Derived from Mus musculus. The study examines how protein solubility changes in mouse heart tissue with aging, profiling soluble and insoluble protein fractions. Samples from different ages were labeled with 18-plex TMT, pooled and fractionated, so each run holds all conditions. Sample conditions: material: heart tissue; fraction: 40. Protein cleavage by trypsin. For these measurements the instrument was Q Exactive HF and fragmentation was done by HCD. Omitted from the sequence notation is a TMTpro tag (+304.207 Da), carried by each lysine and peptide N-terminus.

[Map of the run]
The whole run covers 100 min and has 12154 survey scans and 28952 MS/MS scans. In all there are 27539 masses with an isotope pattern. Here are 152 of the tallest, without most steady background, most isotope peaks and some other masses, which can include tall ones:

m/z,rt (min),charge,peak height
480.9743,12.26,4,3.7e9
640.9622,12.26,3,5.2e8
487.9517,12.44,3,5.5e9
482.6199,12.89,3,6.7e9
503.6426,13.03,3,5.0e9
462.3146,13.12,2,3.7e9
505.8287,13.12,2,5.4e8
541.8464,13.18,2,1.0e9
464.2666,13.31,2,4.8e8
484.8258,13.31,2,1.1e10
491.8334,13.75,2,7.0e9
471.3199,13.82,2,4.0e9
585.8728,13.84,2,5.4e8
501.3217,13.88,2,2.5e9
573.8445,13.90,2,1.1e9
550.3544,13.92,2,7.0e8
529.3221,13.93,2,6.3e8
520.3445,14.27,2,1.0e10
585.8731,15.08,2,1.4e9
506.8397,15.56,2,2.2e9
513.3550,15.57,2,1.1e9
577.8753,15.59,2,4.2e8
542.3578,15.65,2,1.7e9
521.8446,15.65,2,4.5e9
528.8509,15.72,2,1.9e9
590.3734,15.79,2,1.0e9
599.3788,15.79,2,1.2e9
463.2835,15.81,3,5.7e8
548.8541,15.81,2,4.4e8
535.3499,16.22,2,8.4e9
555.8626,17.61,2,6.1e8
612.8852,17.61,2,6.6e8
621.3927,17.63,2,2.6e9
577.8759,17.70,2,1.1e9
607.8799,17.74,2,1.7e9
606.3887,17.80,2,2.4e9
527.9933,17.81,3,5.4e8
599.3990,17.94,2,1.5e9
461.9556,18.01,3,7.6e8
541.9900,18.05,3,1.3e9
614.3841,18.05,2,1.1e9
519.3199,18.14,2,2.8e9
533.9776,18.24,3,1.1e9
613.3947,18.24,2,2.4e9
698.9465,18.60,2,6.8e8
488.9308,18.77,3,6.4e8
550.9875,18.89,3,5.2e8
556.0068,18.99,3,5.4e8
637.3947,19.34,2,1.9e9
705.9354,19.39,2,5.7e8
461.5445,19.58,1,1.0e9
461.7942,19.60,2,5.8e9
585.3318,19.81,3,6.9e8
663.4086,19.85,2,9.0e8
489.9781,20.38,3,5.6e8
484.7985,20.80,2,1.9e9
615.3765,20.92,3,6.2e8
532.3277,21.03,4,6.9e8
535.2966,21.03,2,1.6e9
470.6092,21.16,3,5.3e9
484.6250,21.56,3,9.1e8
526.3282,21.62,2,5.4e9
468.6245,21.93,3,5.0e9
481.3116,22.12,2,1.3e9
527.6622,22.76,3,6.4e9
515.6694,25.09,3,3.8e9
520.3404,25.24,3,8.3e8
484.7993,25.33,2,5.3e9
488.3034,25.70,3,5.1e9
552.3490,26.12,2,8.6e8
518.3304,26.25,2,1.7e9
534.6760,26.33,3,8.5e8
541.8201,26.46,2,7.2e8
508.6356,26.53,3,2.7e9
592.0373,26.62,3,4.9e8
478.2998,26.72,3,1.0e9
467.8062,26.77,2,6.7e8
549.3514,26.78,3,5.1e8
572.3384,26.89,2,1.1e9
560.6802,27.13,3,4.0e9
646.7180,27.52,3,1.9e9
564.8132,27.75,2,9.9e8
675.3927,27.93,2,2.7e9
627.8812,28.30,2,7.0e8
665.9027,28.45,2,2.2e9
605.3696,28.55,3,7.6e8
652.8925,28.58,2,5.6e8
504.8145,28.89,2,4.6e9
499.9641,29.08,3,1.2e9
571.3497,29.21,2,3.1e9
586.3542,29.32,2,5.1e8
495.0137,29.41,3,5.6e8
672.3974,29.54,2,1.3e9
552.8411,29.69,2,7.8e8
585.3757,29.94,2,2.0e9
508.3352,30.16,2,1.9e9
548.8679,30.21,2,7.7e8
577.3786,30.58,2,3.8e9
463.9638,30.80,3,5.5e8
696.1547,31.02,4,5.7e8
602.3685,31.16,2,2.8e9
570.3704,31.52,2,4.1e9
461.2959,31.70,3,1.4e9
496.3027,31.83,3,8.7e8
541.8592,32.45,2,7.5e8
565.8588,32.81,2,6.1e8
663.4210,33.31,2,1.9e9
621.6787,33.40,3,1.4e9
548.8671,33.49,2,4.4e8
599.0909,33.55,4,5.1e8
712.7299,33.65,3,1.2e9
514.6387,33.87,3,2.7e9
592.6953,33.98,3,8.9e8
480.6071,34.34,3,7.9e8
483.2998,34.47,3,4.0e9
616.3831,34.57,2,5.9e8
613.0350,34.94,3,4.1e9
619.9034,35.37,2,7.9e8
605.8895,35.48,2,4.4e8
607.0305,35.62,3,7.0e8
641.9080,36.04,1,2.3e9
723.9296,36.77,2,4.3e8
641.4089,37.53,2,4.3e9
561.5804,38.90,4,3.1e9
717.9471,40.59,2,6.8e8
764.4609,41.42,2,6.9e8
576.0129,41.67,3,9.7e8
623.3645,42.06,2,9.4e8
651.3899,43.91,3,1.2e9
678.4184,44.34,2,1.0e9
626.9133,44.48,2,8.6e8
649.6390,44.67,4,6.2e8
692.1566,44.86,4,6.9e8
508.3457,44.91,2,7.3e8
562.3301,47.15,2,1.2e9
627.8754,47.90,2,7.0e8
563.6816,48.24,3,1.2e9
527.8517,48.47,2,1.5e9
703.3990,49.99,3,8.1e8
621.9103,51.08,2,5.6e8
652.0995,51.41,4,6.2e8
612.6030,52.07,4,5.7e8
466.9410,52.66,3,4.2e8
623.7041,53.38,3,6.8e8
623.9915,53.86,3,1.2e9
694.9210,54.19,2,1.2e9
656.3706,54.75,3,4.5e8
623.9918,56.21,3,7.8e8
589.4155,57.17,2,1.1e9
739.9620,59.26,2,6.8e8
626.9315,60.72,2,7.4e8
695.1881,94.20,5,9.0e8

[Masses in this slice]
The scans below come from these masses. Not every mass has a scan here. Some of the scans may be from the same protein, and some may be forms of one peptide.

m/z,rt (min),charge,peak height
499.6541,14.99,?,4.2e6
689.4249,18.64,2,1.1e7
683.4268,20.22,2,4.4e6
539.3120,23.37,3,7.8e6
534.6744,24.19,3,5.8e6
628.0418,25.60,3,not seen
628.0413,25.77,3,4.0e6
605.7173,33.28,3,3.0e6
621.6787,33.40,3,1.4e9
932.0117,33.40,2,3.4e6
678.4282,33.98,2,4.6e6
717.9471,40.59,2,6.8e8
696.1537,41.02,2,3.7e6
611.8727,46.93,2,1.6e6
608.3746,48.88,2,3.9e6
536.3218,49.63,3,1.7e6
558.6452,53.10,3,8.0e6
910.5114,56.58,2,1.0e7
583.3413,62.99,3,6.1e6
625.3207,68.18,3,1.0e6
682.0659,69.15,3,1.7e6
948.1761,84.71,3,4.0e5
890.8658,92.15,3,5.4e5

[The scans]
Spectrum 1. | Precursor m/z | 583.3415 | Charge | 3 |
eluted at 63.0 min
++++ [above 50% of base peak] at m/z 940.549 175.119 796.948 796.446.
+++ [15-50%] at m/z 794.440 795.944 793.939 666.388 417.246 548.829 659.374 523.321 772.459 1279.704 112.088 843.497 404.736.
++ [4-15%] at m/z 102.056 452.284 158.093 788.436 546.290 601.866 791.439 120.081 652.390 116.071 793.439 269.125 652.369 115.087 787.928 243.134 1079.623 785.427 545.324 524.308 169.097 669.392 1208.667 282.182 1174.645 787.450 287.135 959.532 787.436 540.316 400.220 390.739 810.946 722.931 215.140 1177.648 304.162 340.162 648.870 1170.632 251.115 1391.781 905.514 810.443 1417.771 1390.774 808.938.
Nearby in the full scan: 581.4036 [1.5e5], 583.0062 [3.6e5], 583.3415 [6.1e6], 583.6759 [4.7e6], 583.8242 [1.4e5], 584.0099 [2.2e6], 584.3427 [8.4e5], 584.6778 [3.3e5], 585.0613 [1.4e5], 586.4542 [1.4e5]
Candidates, best first:
  FAERPALLELER (99%)
Assignments:
- 102.056: imm. E
- 112.088: imm. R-NH3
- 120.081: imm. F
- 158.093: y1-NH3
- 169.097: internal-PA
- 175.119: y1
- 215.140: internal-LE-CO
- 243.134: internal-LE
- 282.182: internal-PAL
- 287.135: y2-NH3
- 304.162: y2
- 400.220: y3-NH3
- 404.736: b4++
- 417.246: y3
- 452.284: b1
- 523.321: b2
- 524.308: internal-PALLE
- 540.316: y9-NH3++
- 545.324: b7++
- 546.290: y4
- 548.829: y9++
- 601.866: b8++
- 648.870: y11++
- 652.369: b3
- 659.374: y5
- 666.388: b9++
- 722.931: b10++
- 772.459: y6
- 787.450: b11++
- 791.439: b4-NH3
- 843.497: y7
- 905.514: b5
- 940.549: y8
- 959.532: b6-NH3
- 1079.623: y9-NH3
- 1208.667: y10-NH3
- 1279.704: y11-NH3

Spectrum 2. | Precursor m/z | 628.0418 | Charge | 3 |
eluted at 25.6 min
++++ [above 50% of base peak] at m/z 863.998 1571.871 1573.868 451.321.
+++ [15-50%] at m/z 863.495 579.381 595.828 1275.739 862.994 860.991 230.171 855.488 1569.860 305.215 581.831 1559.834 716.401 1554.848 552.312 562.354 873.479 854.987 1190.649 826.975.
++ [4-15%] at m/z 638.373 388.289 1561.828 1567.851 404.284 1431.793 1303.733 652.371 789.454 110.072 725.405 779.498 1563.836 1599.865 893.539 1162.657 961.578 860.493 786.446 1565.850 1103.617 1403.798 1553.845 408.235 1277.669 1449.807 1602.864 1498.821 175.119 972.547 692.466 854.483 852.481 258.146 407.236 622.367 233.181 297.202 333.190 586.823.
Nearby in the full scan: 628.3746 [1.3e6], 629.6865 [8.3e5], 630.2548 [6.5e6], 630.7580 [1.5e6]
Candidates, best first:
  VNRESVNSIQK (99%)
Assignments:
- 305.215: whole tag
- 404.284: b1
- 451.321: y1
- 552.312: b7++
- 562.354: y2-NH3
- 579.381: y2
- 586.823: b8-H2O++
- 595.828: b8++
- 622.367: prec-NH3+++
- 652.371: b9++
- 692.466: y3
- 716.401: b10++
- 779.498: y4
- 786.446: b4-NH3
- 873.479: b5-NH3
- 893.539: y5
- 972.547: b6-NH3
- 1103.617: b7
- 1162.657: a8
- 1190.649: b8
- 1275.739: a9
- 1303.733: b9
- 1403.798: a10
- 1431.793: b10

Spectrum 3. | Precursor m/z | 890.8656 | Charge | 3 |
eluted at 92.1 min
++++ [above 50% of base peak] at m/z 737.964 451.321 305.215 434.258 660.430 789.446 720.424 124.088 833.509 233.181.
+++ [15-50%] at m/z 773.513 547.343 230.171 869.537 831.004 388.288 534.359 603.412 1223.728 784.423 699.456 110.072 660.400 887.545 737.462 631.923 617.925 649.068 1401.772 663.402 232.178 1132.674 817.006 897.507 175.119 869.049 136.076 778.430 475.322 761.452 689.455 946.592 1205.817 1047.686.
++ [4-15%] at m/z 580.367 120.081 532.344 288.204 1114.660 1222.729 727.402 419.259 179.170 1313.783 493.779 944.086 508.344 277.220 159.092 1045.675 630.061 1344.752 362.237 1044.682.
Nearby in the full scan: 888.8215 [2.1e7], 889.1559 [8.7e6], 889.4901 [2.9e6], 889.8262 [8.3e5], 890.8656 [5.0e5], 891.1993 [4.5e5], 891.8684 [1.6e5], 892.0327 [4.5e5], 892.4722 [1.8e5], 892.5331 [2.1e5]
Candidates, best first:
  EILLKGPDWILGEM[Oxidation]K (98%)
Assignments:
- 159.092: imm. W
- 305.215: whole tag
- 434.258: b1
- 451.321: y1
- 534.359: y2-CH4SO
- 547.343: b2
- 603.412: b5++
- 631.923: b6++
- 660.430: b3
- 663.402: y3-CH4SO
- 720.424: y4-CH4SO
- 727.402: y3
- 737.964: b8++
- 773.513: b4
- 784.423: y4
- 831.004: b9++
- 833.509: y5-CH4SO
- 869.537: prec-CH4SO+++
- 887.545: b10++
- 897.507: y5
- 944.086: b11++
- 946.592: y6-CH4SO
- 1132.674: y7-CH4SO
- 1205.817: b5
- 1344.752: y9-CH4SO
- 1401.772: y10-CH4SO

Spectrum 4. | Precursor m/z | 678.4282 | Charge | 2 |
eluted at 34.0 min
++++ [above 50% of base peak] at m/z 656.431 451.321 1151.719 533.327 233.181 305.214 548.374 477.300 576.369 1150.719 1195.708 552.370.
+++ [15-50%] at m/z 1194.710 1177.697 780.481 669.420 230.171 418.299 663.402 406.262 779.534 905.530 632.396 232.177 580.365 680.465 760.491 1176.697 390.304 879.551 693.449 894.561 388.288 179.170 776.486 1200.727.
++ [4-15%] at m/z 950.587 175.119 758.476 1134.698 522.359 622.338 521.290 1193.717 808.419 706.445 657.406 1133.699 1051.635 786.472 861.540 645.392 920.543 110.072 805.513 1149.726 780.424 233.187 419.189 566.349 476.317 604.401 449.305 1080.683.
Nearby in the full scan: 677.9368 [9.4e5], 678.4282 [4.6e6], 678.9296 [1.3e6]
Candidates, best first:
  TAVSLEK (99%)
Assignments:
- 305.214: whole tag
- 406.262: b1
- 449.305: a2
- 451.321: y1
- 477.300: b2
- 548.374: a3
- 576.369: b3
- 580.365: y2
- 645.392: b4-H2O
- 663.402: b4
- 669.420: prec-H2O++
- 693.449: y3
- 758.476: b5-H2O
- 776.486: b5
- 780.481: y4
- 861.540: y5-H2O
- 879.551: y5
- 905.530: b6
- 950.587: y6

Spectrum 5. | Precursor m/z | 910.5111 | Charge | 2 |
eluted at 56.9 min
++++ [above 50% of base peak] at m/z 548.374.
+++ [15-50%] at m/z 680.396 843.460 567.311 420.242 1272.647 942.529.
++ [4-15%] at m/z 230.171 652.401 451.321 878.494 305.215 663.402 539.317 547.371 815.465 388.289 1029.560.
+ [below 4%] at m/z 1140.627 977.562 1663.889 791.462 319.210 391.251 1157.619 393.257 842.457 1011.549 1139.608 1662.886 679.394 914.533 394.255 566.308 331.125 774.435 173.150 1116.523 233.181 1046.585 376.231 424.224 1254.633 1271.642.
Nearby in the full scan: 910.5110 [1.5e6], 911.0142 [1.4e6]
Candidates, best first:
  DFIYVSQDPK (99%)
Assignments:
- 305.215: whole tag
- 331.125: internal-SQD
- 420.242: b1
- 424.224: internal-FIY
- 451.321: y1
- 539.317: a2
- 548.374: y2
- 567.311: b2
- 652.401: a3
- 663.402: y3
- 680.396: b3
- 774.435: y4-NH3
- 791.462: y4
- 815.465: a4
- 843.460: b4
- 878.494: y5
- 914.533: a5
- 942.529: b5
- 977.562: y6
- 1011.549: b6-H2O
- 1029.560: b6
- 1139.608: b7-H2O
- 1140.627: y7
- 1157.619: b7
- 1254.633: b8-H2O
- 1272.647: b8

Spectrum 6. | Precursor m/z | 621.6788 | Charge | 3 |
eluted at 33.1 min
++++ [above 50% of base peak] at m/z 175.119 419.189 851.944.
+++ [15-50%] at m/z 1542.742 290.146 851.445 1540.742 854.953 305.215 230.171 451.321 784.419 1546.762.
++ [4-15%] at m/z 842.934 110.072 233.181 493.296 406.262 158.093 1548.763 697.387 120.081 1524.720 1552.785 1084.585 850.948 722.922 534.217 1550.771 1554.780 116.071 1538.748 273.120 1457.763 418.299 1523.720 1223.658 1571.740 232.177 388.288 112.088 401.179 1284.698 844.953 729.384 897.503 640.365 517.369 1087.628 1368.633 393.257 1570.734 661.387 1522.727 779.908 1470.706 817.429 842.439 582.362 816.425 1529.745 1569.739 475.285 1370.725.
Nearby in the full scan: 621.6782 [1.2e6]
Candidates, best first:
  TSFGSLKDEDR (99%)
Assignments:
- 112.088: imm. R-NH3
- 120.081: imm. F
- 158.093: y1-NH3
- 175.119: y1
- 273.120: y2-NH3
- 290.146: y2
- 305.215: whole tag
- 401.179: y3-H2O
- 406.262: b1
- 419.189: y3
- 475.285: b2-H2O
- 493.296: b2
- 534.217: y4
- 640.365: b3
- 697.387: b4
- 722.922: b8++
- 729.384: y10++
- 784.419: b5
- 844.953: b10++
- 897.503: b6
- 1223.658: y8
- 1370.725: y9
- 1457.763: y10

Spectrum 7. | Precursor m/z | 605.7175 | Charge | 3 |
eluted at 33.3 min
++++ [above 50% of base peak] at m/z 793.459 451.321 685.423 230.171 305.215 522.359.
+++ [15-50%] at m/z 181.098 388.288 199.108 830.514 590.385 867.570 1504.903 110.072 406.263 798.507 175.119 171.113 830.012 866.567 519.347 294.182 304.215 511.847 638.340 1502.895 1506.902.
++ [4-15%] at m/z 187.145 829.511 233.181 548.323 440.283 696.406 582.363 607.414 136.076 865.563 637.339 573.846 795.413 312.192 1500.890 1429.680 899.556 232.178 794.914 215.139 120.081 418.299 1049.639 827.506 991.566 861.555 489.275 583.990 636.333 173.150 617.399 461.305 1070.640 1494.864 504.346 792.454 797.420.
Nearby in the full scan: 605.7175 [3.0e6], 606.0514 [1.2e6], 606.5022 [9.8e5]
Candidates, best first:
  TLAKPNMK (99%)
Assignments:
- 305.215: whole tag
- 406.263: b1
- 451.321: y1
- 511.847: b4++
- 519.347: b2
- 582.363: y2
- 590.385: b3
- 617.399: b6++
- 696.406: y3
- 793.459: y4

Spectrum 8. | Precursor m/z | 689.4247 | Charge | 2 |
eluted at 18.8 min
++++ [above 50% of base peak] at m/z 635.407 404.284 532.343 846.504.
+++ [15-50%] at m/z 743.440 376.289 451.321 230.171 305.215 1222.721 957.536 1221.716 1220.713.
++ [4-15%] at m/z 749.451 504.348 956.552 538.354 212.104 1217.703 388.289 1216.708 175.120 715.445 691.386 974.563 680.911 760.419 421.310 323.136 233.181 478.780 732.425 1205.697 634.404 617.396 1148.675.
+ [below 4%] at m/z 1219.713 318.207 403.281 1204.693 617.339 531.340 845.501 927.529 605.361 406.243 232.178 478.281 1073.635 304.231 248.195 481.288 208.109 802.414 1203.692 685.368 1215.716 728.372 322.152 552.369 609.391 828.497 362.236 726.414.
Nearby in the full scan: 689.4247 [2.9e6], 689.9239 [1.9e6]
Candidates, best first:
  VQPNPSK (99%)
Assignments:
- 212.104: internal-PN
- 305.215: whole tag
- 376.289: a1
- 404.284: b1
- 451.321: y1
- 478.780: y6-H2O++
- 504.348: a2
- 532.343: b2
- 538.354: y2
- 617.396: y3-H2O
- 635.407: y3
- 680.911: prec-NH3++
- 715.445: a4
- 726.414: b4-NH3
- 732.425: y4-NH3
- 743.440: b4
- 749.451: y4
- 828.497: y5-H2O
- 846.504: y5
- 927.529: b6
- 956.552: y6-H2O
- 957.536: y6-NH3
- 974.563: y6

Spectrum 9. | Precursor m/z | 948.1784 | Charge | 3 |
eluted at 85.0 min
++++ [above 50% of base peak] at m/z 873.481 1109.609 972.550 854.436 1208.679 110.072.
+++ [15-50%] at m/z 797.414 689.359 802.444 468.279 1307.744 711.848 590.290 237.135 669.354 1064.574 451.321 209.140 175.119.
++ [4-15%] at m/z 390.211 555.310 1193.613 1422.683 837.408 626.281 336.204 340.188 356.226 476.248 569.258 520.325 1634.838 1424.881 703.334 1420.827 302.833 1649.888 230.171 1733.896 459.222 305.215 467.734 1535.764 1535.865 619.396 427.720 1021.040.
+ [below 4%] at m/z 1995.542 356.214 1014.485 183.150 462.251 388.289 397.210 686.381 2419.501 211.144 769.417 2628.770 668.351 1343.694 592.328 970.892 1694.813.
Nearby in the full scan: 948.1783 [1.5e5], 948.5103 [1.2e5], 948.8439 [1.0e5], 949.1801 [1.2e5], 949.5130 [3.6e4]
Candidates, best first:
  YSNQGPLENDLVVHVALVAESQR (99%)
Assignments:
- 110.072: imm. H
- 175.119: y1
- 183.150: internal-PL-CO
- 209.140: internal-VH-CO
- 211.144: internal-PL
- 237.135: internal-VH
- 305.215: whole tag
- 336.204: internal-VVH
- 340.188: internal-PLE
- 390.211: y3
- 397.210: internal-GPLE
- 468.279: b1
- 555.310: b2
- 569.258: internal-PLEND
- 590.290: y5
- 669.354: b3
- 689.359: y6
- 769.417: a4
- 797.414: b4
- 802.444: y7
- 837.408: b5-NH3
- 854.436: b5
- 873.481: y8
- 972.550: y9
- 1021.040: b16++
- 1064.574: b7
- 1109.609: y10
- 1193.613: b8
- 1208.679: y11
- 1307.744: y12
- 1420.827: y13
- 1422.683: b10
- 1535.764: b11
- 1535.865: y14
- 1634.838: b12
- 1649.888: y15
- 1733.896: b13

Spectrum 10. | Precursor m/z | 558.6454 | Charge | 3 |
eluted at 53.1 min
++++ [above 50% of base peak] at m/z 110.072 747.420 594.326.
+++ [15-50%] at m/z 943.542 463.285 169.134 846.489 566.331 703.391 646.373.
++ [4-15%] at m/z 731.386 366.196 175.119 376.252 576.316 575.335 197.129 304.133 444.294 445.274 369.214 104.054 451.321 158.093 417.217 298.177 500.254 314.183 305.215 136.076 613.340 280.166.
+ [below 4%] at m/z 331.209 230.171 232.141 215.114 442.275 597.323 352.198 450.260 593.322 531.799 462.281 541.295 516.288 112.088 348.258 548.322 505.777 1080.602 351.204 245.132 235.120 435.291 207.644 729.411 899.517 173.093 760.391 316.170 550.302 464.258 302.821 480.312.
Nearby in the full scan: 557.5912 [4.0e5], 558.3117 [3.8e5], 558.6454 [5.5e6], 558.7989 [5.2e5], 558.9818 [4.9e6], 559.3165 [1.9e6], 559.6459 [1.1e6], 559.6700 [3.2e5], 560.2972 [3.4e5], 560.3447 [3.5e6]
Candidates, best first:
  ASMHPVTAMLVGR (99%)
Assignments:
- 104.054: imm. M
- 110.072: imm. H
- 112.088: imm. R-NH3
- 158.093: y1-NH3
- 169.134: internal-PV-CO
- 173.093: internal-TA
- 175.119: y1
- 197.129: internal-PV
- 215.114: y2-NH3
- 232.141: y2
- 235.120: internal-HP
- 245.132: internal-ML
- 280.166: internal-PVT-H2O
- 298.177: internal-PVT
- 304.133: internal-TAM
- 305.215: whole tag
- 314.183: y3-NH3
- 316.170: internal-AML
- 331.209: y3
- 348.258: a1
- 366.196: b4++
- 369.214: internal-PVTA
- 376.252: b1
- 417.217: internal-TAML
- 435.291: a2
- 444.294: y4
- 445.274: b2-H2O
- 463.285: b2
- 464.258: b6++
- 500.254: internal-PVTAM
- 505.777: b7-H2O++
- 531.799: y10-H2O++
- 541.295: b8-H2O++
- 550.302: b8++
- 566.331: a3
- 575.335: y5
- 576.316: b3-H2O
- 594.326: b3
- 597.323: y11-H2O++
- 613.340: internal-PVTAML
- 646.373: y6
- 703.391: a4
- 729.411: y7-H2O
- 731.386: b4
- 747.420: y7
- 846.489: y8
- 943.542: y9
- 1080.602: y10

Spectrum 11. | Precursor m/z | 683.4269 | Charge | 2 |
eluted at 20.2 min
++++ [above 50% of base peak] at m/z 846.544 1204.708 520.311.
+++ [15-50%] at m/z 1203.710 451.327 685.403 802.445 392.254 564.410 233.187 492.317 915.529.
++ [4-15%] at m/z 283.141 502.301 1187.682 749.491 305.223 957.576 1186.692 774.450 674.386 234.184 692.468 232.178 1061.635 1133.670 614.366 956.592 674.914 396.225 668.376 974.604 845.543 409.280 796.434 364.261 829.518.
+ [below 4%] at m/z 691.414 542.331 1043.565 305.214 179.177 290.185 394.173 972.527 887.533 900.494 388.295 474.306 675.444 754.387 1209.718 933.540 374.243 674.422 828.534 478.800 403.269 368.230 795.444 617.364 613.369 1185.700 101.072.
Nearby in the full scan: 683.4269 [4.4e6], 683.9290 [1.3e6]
Candidates, best first:
  SQPGQLK (99%)
Assignments:
- 101.072: imm. Q
- 283.141: internal-QPG
- 392.254: b1
- 396.225: internal-PGQL
- 451.327: y1
- 492.317: a2
- 502.301: b2-H2O
- 520.311: b2
- 564.410: y2
- 617.364: b3
- 674.386: b4
- 674.422: prec-H2O++
- 674.914: prec-NH3++
- 675.444: y3-NH3
- 692.468: y3
- 749.491: y4
- 774.450: a5
- 802.445: b5
- 829.518: y5-NH3
- 846.544: y5
- 887.533: a6
- 915.529: b6
- 957.576: y6-NH3
- 974.604: y6

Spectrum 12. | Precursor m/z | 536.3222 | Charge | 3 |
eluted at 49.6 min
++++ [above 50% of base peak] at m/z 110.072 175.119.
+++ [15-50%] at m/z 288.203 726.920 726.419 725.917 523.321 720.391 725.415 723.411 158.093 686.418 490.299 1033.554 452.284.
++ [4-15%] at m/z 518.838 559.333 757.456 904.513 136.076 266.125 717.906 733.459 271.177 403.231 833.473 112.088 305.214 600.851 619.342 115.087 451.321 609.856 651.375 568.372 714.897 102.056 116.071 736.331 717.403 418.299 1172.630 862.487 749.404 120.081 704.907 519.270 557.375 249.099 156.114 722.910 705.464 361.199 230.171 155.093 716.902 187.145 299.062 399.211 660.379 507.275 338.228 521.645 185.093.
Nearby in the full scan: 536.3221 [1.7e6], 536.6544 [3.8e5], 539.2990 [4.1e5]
Candidates, best first:
  LREALTETTLR (99%)
Assignments:
- 102.056: imm. E
- 112.088: imm. R-NH3
- 158.093: y1-NH3
- 175.119: y1
- 271.177: y2-NH3
- 288.203: y2
- 305.214: whole tag
- 418.299: b1
- 490.299: y4
- 557.375: b2-NH3
- 559.333: b7++
- 600.851: b8-H2O++
- 609.856: b8++
- 619.342: y5
- 651.375: b9-H2O++
- 660.379: b9++
- 686.418: b3-NH3
- 720.391: y6
- 757.456: b4-NH3
- 833.473: y7
- 904.513: y8
- 1033.554: y9
- 1172.630: y10-NH3

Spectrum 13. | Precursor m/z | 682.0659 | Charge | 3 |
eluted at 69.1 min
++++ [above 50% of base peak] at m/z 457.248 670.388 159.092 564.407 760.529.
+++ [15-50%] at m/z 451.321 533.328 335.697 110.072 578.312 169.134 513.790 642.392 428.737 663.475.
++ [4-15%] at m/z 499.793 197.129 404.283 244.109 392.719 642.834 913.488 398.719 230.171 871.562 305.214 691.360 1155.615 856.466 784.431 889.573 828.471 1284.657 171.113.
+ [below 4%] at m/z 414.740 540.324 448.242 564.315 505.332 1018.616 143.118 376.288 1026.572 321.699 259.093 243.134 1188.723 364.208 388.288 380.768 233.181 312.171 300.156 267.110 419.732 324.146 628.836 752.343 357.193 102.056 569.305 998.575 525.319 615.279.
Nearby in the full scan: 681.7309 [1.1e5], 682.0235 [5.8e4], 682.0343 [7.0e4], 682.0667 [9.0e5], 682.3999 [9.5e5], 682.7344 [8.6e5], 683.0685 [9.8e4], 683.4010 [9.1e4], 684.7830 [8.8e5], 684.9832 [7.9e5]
Candidates, best first:
  VEHWGLEEPVLK (99%)
Assignments:
- 102.056: imm. E
- 110.072: imm. H
- 143.118: internal-GL-CO
- 159.092: imm. W
- 169.134: internal-PV-CO
- 171.113: internal-GL
- 197.129: internal-PV
- 243.134: internal-LE
- 244.109: internal-WG
- 259.093: internal-EE
- 267.110: internal-EH
- 300.156: internal-GLE
- 305.214: whole tag
- 324.146: internal-HW
- 335.697: b3++
- 357.193: internal-WGL
- 376.288: a1
- 380.768: y4++
- 404.283: b1
- 419.732: b4-H2O++
- 428.737: b4++
- 448.242: b5-H2O++
- 451.321: y1
- 457.248: b5++
- 505.332: a2
- 513.790: b6++
- 533.328: b2
- 564.407: y2
- 569.305: b7-H2O++
- 578.312: b7++
- 642.392: a3
- 642.834: b8++
- 663.475: y3
- 670.388: b3
- 691.360: b9++
- 760.529: y4
- 828.471: a4
- 856.466: b4
- 871.562: y5-H2O
- 889.573: y5
- 913.488: b5
- 998.575: a6
- 1018.616: y6
- 1026.572: b6
- 1155.615: b7
- 1188.723: y8
- 1284.657: b8

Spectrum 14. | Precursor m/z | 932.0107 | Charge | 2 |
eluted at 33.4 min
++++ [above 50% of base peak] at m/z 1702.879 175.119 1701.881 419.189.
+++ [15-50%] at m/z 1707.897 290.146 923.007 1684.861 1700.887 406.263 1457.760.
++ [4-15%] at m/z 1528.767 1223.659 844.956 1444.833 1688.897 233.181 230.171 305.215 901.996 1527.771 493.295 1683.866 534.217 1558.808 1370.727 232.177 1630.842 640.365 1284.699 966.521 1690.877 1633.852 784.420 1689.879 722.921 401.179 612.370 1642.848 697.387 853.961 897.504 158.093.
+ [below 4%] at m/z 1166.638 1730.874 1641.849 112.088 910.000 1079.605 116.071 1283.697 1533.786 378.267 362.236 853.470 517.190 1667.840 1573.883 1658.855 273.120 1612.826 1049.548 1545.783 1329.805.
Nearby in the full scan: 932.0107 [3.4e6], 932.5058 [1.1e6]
The same neutral mass as scan 6, in a different charge state and at about the same time. Recurring here: scan 6's b10++, y1, y2, y3, y4, y8, y9 and y10.
Candidates, best first:
  TSFGSLKDEDR (99%)
Assignments:
- 112.088: imm. R-NH3
- 158.093: y1-NH3
- 175.119: y1
- 273.120: y2-NH3
- 290.146: y2
- 305.215: whole tag
- 378.267: a1
- 401.179: y3-H2O
- 406.263: b1
- 419.189: y3
- 493.295: b2
- 517.190: y4-NH3
- 534.217: y4
- 612.370: a3
- 640.365: b3
- 697.387: b4
- 722.921: b8++
- 784.420: b5
- 844.956: b10++
- 897.504: b6
- 923.007: prec-H2O++
- 966.521: y5
- 1079.605: y6
- 1166.638: y7
- 1223.659: y8
- 1329.805: b7
- 1370.727: y9
- 1444.833: b8
- 1457.760: y10
- 1573.883: b9
- 1688.897: b10

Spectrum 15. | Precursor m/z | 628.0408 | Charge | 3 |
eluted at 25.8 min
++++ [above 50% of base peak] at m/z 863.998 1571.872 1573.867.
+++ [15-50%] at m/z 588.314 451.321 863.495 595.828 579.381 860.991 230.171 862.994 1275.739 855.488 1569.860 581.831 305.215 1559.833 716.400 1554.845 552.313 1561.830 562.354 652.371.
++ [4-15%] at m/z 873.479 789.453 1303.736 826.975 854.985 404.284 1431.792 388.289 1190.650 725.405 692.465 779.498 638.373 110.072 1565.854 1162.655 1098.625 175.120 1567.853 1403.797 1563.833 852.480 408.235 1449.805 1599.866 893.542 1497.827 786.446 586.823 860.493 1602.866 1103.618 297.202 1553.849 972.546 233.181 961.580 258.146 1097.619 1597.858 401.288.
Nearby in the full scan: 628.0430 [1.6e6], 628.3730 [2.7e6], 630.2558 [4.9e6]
The same precursor as scan 2 and at about the same time. Recurring here: scan 2's b9++, b10, b10++, y1, y2, y3, y4 and y5.
Candidates, best first:
  VNRESVNSIQK (99%)
Assignments:
- 305.215: whole tag
- 404.284: b1
- 451.321: y1
- 552.313: b7++
- 562.354: y2-NH3
- 579.381: y2
- 586.823: b8-H2O++
- 595.828: b8++
- 652.371: b9++
- 692.465: y3
- 716.400: b10++
- 779.498: y4
- 786.446: b4-NH3
- 873.479: b5-NH3
- 893.542: y5
- 972.546: b6-NH3
- 1103.618: b7
- 1162.655: a8
- 1190.650: b8
- 1275.739: a9
- 1303.736: b9
- 1403.797: a10
- 1431.792: b10

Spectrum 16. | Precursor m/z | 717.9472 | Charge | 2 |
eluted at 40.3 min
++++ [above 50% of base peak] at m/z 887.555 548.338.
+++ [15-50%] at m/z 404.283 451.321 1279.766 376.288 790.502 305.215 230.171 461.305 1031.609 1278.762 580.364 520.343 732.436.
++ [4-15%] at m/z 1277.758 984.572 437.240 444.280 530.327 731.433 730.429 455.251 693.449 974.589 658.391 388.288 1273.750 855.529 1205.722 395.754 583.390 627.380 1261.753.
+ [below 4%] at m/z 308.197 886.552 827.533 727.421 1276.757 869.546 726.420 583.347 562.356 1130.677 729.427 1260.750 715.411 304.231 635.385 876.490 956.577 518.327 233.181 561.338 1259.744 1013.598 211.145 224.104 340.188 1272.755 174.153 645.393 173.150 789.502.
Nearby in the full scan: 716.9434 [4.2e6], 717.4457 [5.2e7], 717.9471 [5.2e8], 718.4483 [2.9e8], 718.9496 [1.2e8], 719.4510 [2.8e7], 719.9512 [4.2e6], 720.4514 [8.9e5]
Candidates, best first:
  VGSPPLEK (99%)
Assignments:
- 211.145: internal-PL
- 305.215: whole tag
- 308.197: internal-PPL
- 340.188: internal-PLE
- 376.288: a1
- 395.754: y4++
- 404.283: b1
- 437.240: internal-PPLE
- 444.280: y5++
- 451.321: y1
- 461.305: b2
- 520.343: a3
- 530.327: b3-H2O
- 548.338: b3
- 562.356: y2-H2O
- 580.364: y2
- 627.380: b4-H2O
- 645.393: b4
- 693.449: y3
- 790.502: y4
- 827.533: a6
- 855.529: b6
- 869.546: y5-H2O
- 887.555: y5
- 956.577: y6-H2O
- 974.589: y6
- 984.572: b7
- 1013.598: y7-H2O
- 1031.609: y7

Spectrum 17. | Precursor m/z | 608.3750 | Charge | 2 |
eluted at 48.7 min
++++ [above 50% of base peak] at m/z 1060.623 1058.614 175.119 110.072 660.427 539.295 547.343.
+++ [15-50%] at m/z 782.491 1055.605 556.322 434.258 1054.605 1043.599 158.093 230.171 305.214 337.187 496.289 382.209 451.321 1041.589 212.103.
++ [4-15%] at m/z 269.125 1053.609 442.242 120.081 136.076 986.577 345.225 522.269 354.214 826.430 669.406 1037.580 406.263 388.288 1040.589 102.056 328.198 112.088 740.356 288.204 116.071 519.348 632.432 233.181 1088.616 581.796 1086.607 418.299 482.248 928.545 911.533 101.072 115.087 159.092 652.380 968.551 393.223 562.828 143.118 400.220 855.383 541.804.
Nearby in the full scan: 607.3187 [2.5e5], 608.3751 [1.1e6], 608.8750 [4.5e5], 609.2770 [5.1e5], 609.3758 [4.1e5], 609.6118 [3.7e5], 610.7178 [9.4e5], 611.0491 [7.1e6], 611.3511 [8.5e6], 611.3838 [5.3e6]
Candidates, best first:
  ELLPNGLR (99%)
Assignments:
- 102.056: imm. E
- 112.088: imm. R-NH3
- 158.093: y1-NH3
- 175.119: y1
- 269.125: internal-PNG
- 288.204: y2
- 305.214: whole tag
- 328.198: y3-NH3
- 345.225: y3
- 382.209: internal-LPNG
- 406.263: a1
- 434.258: b1
- 442.242: y4-NH3
- 519.348: a2
- 539.295: y5-NH3
- 547.343: b2
- 556.322: y5
- 632.432: a3
- 652.380: y6-NH3
- 660.427: b3
- 669.406: y6
- 782.491: y7
- 928.545: b6

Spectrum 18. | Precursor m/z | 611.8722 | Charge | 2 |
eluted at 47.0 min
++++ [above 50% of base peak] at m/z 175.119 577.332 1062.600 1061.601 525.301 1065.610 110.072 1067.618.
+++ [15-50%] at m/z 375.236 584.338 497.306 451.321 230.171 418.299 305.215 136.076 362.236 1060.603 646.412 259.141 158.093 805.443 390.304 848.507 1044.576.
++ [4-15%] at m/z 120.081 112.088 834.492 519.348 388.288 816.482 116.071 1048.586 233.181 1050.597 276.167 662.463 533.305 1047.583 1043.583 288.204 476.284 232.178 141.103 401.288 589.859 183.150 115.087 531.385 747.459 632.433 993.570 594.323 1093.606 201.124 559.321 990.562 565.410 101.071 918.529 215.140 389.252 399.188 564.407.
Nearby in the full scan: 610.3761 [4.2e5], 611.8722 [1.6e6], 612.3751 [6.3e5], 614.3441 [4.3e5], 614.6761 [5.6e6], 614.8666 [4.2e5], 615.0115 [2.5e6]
Candidates, best first:
  IIDTSLTR (99%)
Assignments:
- 112.088: imm. R-NH3
- 158.093: y1-NH3
- 175.119: y1
- 259.141: y2-NH3
- 276.167: y2
- 305.215: whole tag
- 389.252: y3
- 390.304: a1
- 418.299: b1
- 476.284: y4
- 531.385: b2
- 559.321: y5-H2O
- 577.332: y5
- 646.412: b3
- 747.459: b4
- 805.443: y7
- 816.482: b5-H2O
- 834.492: b5

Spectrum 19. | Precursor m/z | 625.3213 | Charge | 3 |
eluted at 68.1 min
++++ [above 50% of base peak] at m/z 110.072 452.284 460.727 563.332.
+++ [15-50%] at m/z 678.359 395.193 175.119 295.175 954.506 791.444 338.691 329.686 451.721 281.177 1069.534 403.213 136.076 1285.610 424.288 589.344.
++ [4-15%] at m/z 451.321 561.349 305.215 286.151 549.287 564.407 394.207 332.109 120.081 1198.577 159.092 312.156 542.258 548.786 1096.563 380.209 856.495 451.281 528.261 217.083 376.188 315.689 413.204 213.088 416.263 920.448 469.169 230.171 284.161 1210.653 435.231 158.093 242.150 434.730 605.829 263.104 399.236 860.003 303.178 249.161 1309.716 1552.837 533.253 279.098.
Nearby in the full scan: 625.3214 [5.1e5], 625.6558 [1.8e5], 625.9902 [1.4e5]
Candidates, best first:
  FHSEDYIDFLQR (99%)
Assignments:
- 110.072: imm. H
- 120.081: imm. F
- 136.076: imm. Y
- 158.093: y1-NH3
- 175.119: y1
- 217.083: internal-SE
- 242.150: internal-LQ
- 263.104: internal-DF
- 279.098: internal-DY
- 286.151: y2-NH3
- 295.175: b2++
- 303.178: y2
- 305.215: whole tag
- 329.686: b3-H2O++
- 332.109: internal-SED
- 338.691: b3++
- 376.188: internal-IDF
- 394.207: b4-H2O++
- 399.236: y3-NH3
- 403.213: b4++
- 416.263: y3
- 424.288: a1
- 451.721: b5-H2O++
- 452.284: b1
- 460.727: b5++
- 469.169: internal-HSED
- 533.253: b6-H2O++
- 542.258: b6++
- 561.349: a2
- 563.332: y4
- 589.344: b2
- 678.359: y5
- 791.444: y6
- 920.448: b5
- 954.506: y7
- 1069.534: y8
- 1198.577: y9
- 1285.610: y10

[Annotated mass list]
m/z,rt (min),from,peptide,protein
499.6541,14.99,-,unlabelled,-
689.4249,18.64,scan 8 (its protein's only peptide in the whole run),VQPNPSK,Arih2 (rests on one peptide)
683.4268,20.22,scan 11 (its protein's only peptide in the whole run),SQPGQLK,Svs3a (rests on one peptide)
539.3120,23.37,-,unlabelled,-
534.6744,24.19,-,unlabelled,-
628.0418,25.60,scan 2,VNRESVNSIQK,Crat
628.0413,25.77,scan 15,VNRESVNSIQK,Crat
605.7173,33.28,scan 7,TLAKPNMK,Hadhb
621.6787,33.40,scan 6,TSFGSLKDEDR,Ndufv1
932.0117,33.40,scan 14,TSFGSLKDEDR,Ndufv1
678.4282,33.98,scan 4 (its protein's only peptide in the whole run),TAVSLEK,Uncharacterized protein C4orf54 homolog (E0CYV9) (rests on one peptide)
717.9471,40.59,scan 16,VGSPPLEK,Hadhb
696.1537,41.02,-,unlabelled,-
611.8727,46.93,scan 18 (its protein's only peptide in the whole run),IIDTSLTR,Fkbp11 (rests on one peptide)
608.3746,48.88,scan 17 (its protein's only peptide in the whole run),ELLPNGLR,Ipo9 (rests on one peptide)
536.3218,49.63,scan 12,LREALTETTLR,Ppp1r12c
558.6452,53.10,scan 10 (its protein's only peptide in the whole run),ASMHPVTAMLVGR,Lta4h (rests on one peptide)
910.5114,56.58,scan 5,DFIYVSQDPK,Hadhb
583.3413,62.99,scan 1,FAERPALLELER,Ppp1r12c
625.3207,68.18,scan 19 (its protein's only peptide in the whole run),FHSEDYIDFLQR,Hdac3 (rests on one peptide)
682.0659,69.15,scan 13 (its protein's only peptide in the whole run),VEHWGLEEPVLK,H2-Aa (or a close relative) (rests on one peptide)
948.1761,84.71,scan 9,YSNQGPLENDLVVHVALVAESQR,Phkb
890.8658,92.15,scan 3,EILLKGPDWILGEM[Oxidation]K,Ndufv1

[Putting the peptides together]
- Scans 1 and 12: 2 peptides of Protein phosphatase 1 regulatory subunit 12C (Ppp1r12c, Q3UMT1). These scans cover residues 697-707 and 725-736 of its 782 residues.
- Scans 3, 6 and 14: 2 peptides of NADH dehydrogenase [ubiquinone] flavoprotein 1, mitochondrial (Ndufv1, Q91YT0). These scans cover residues 30-40 and 67-81 of its 464 residues.
- Scans 5, 7 and 16: 3 peptides of Trifunctional enzyme subunit beta, mitochondrial (Hadhb, Q99JY0). These scans cover residues 46-53, 340-349 and 410-417 of its 475 residues.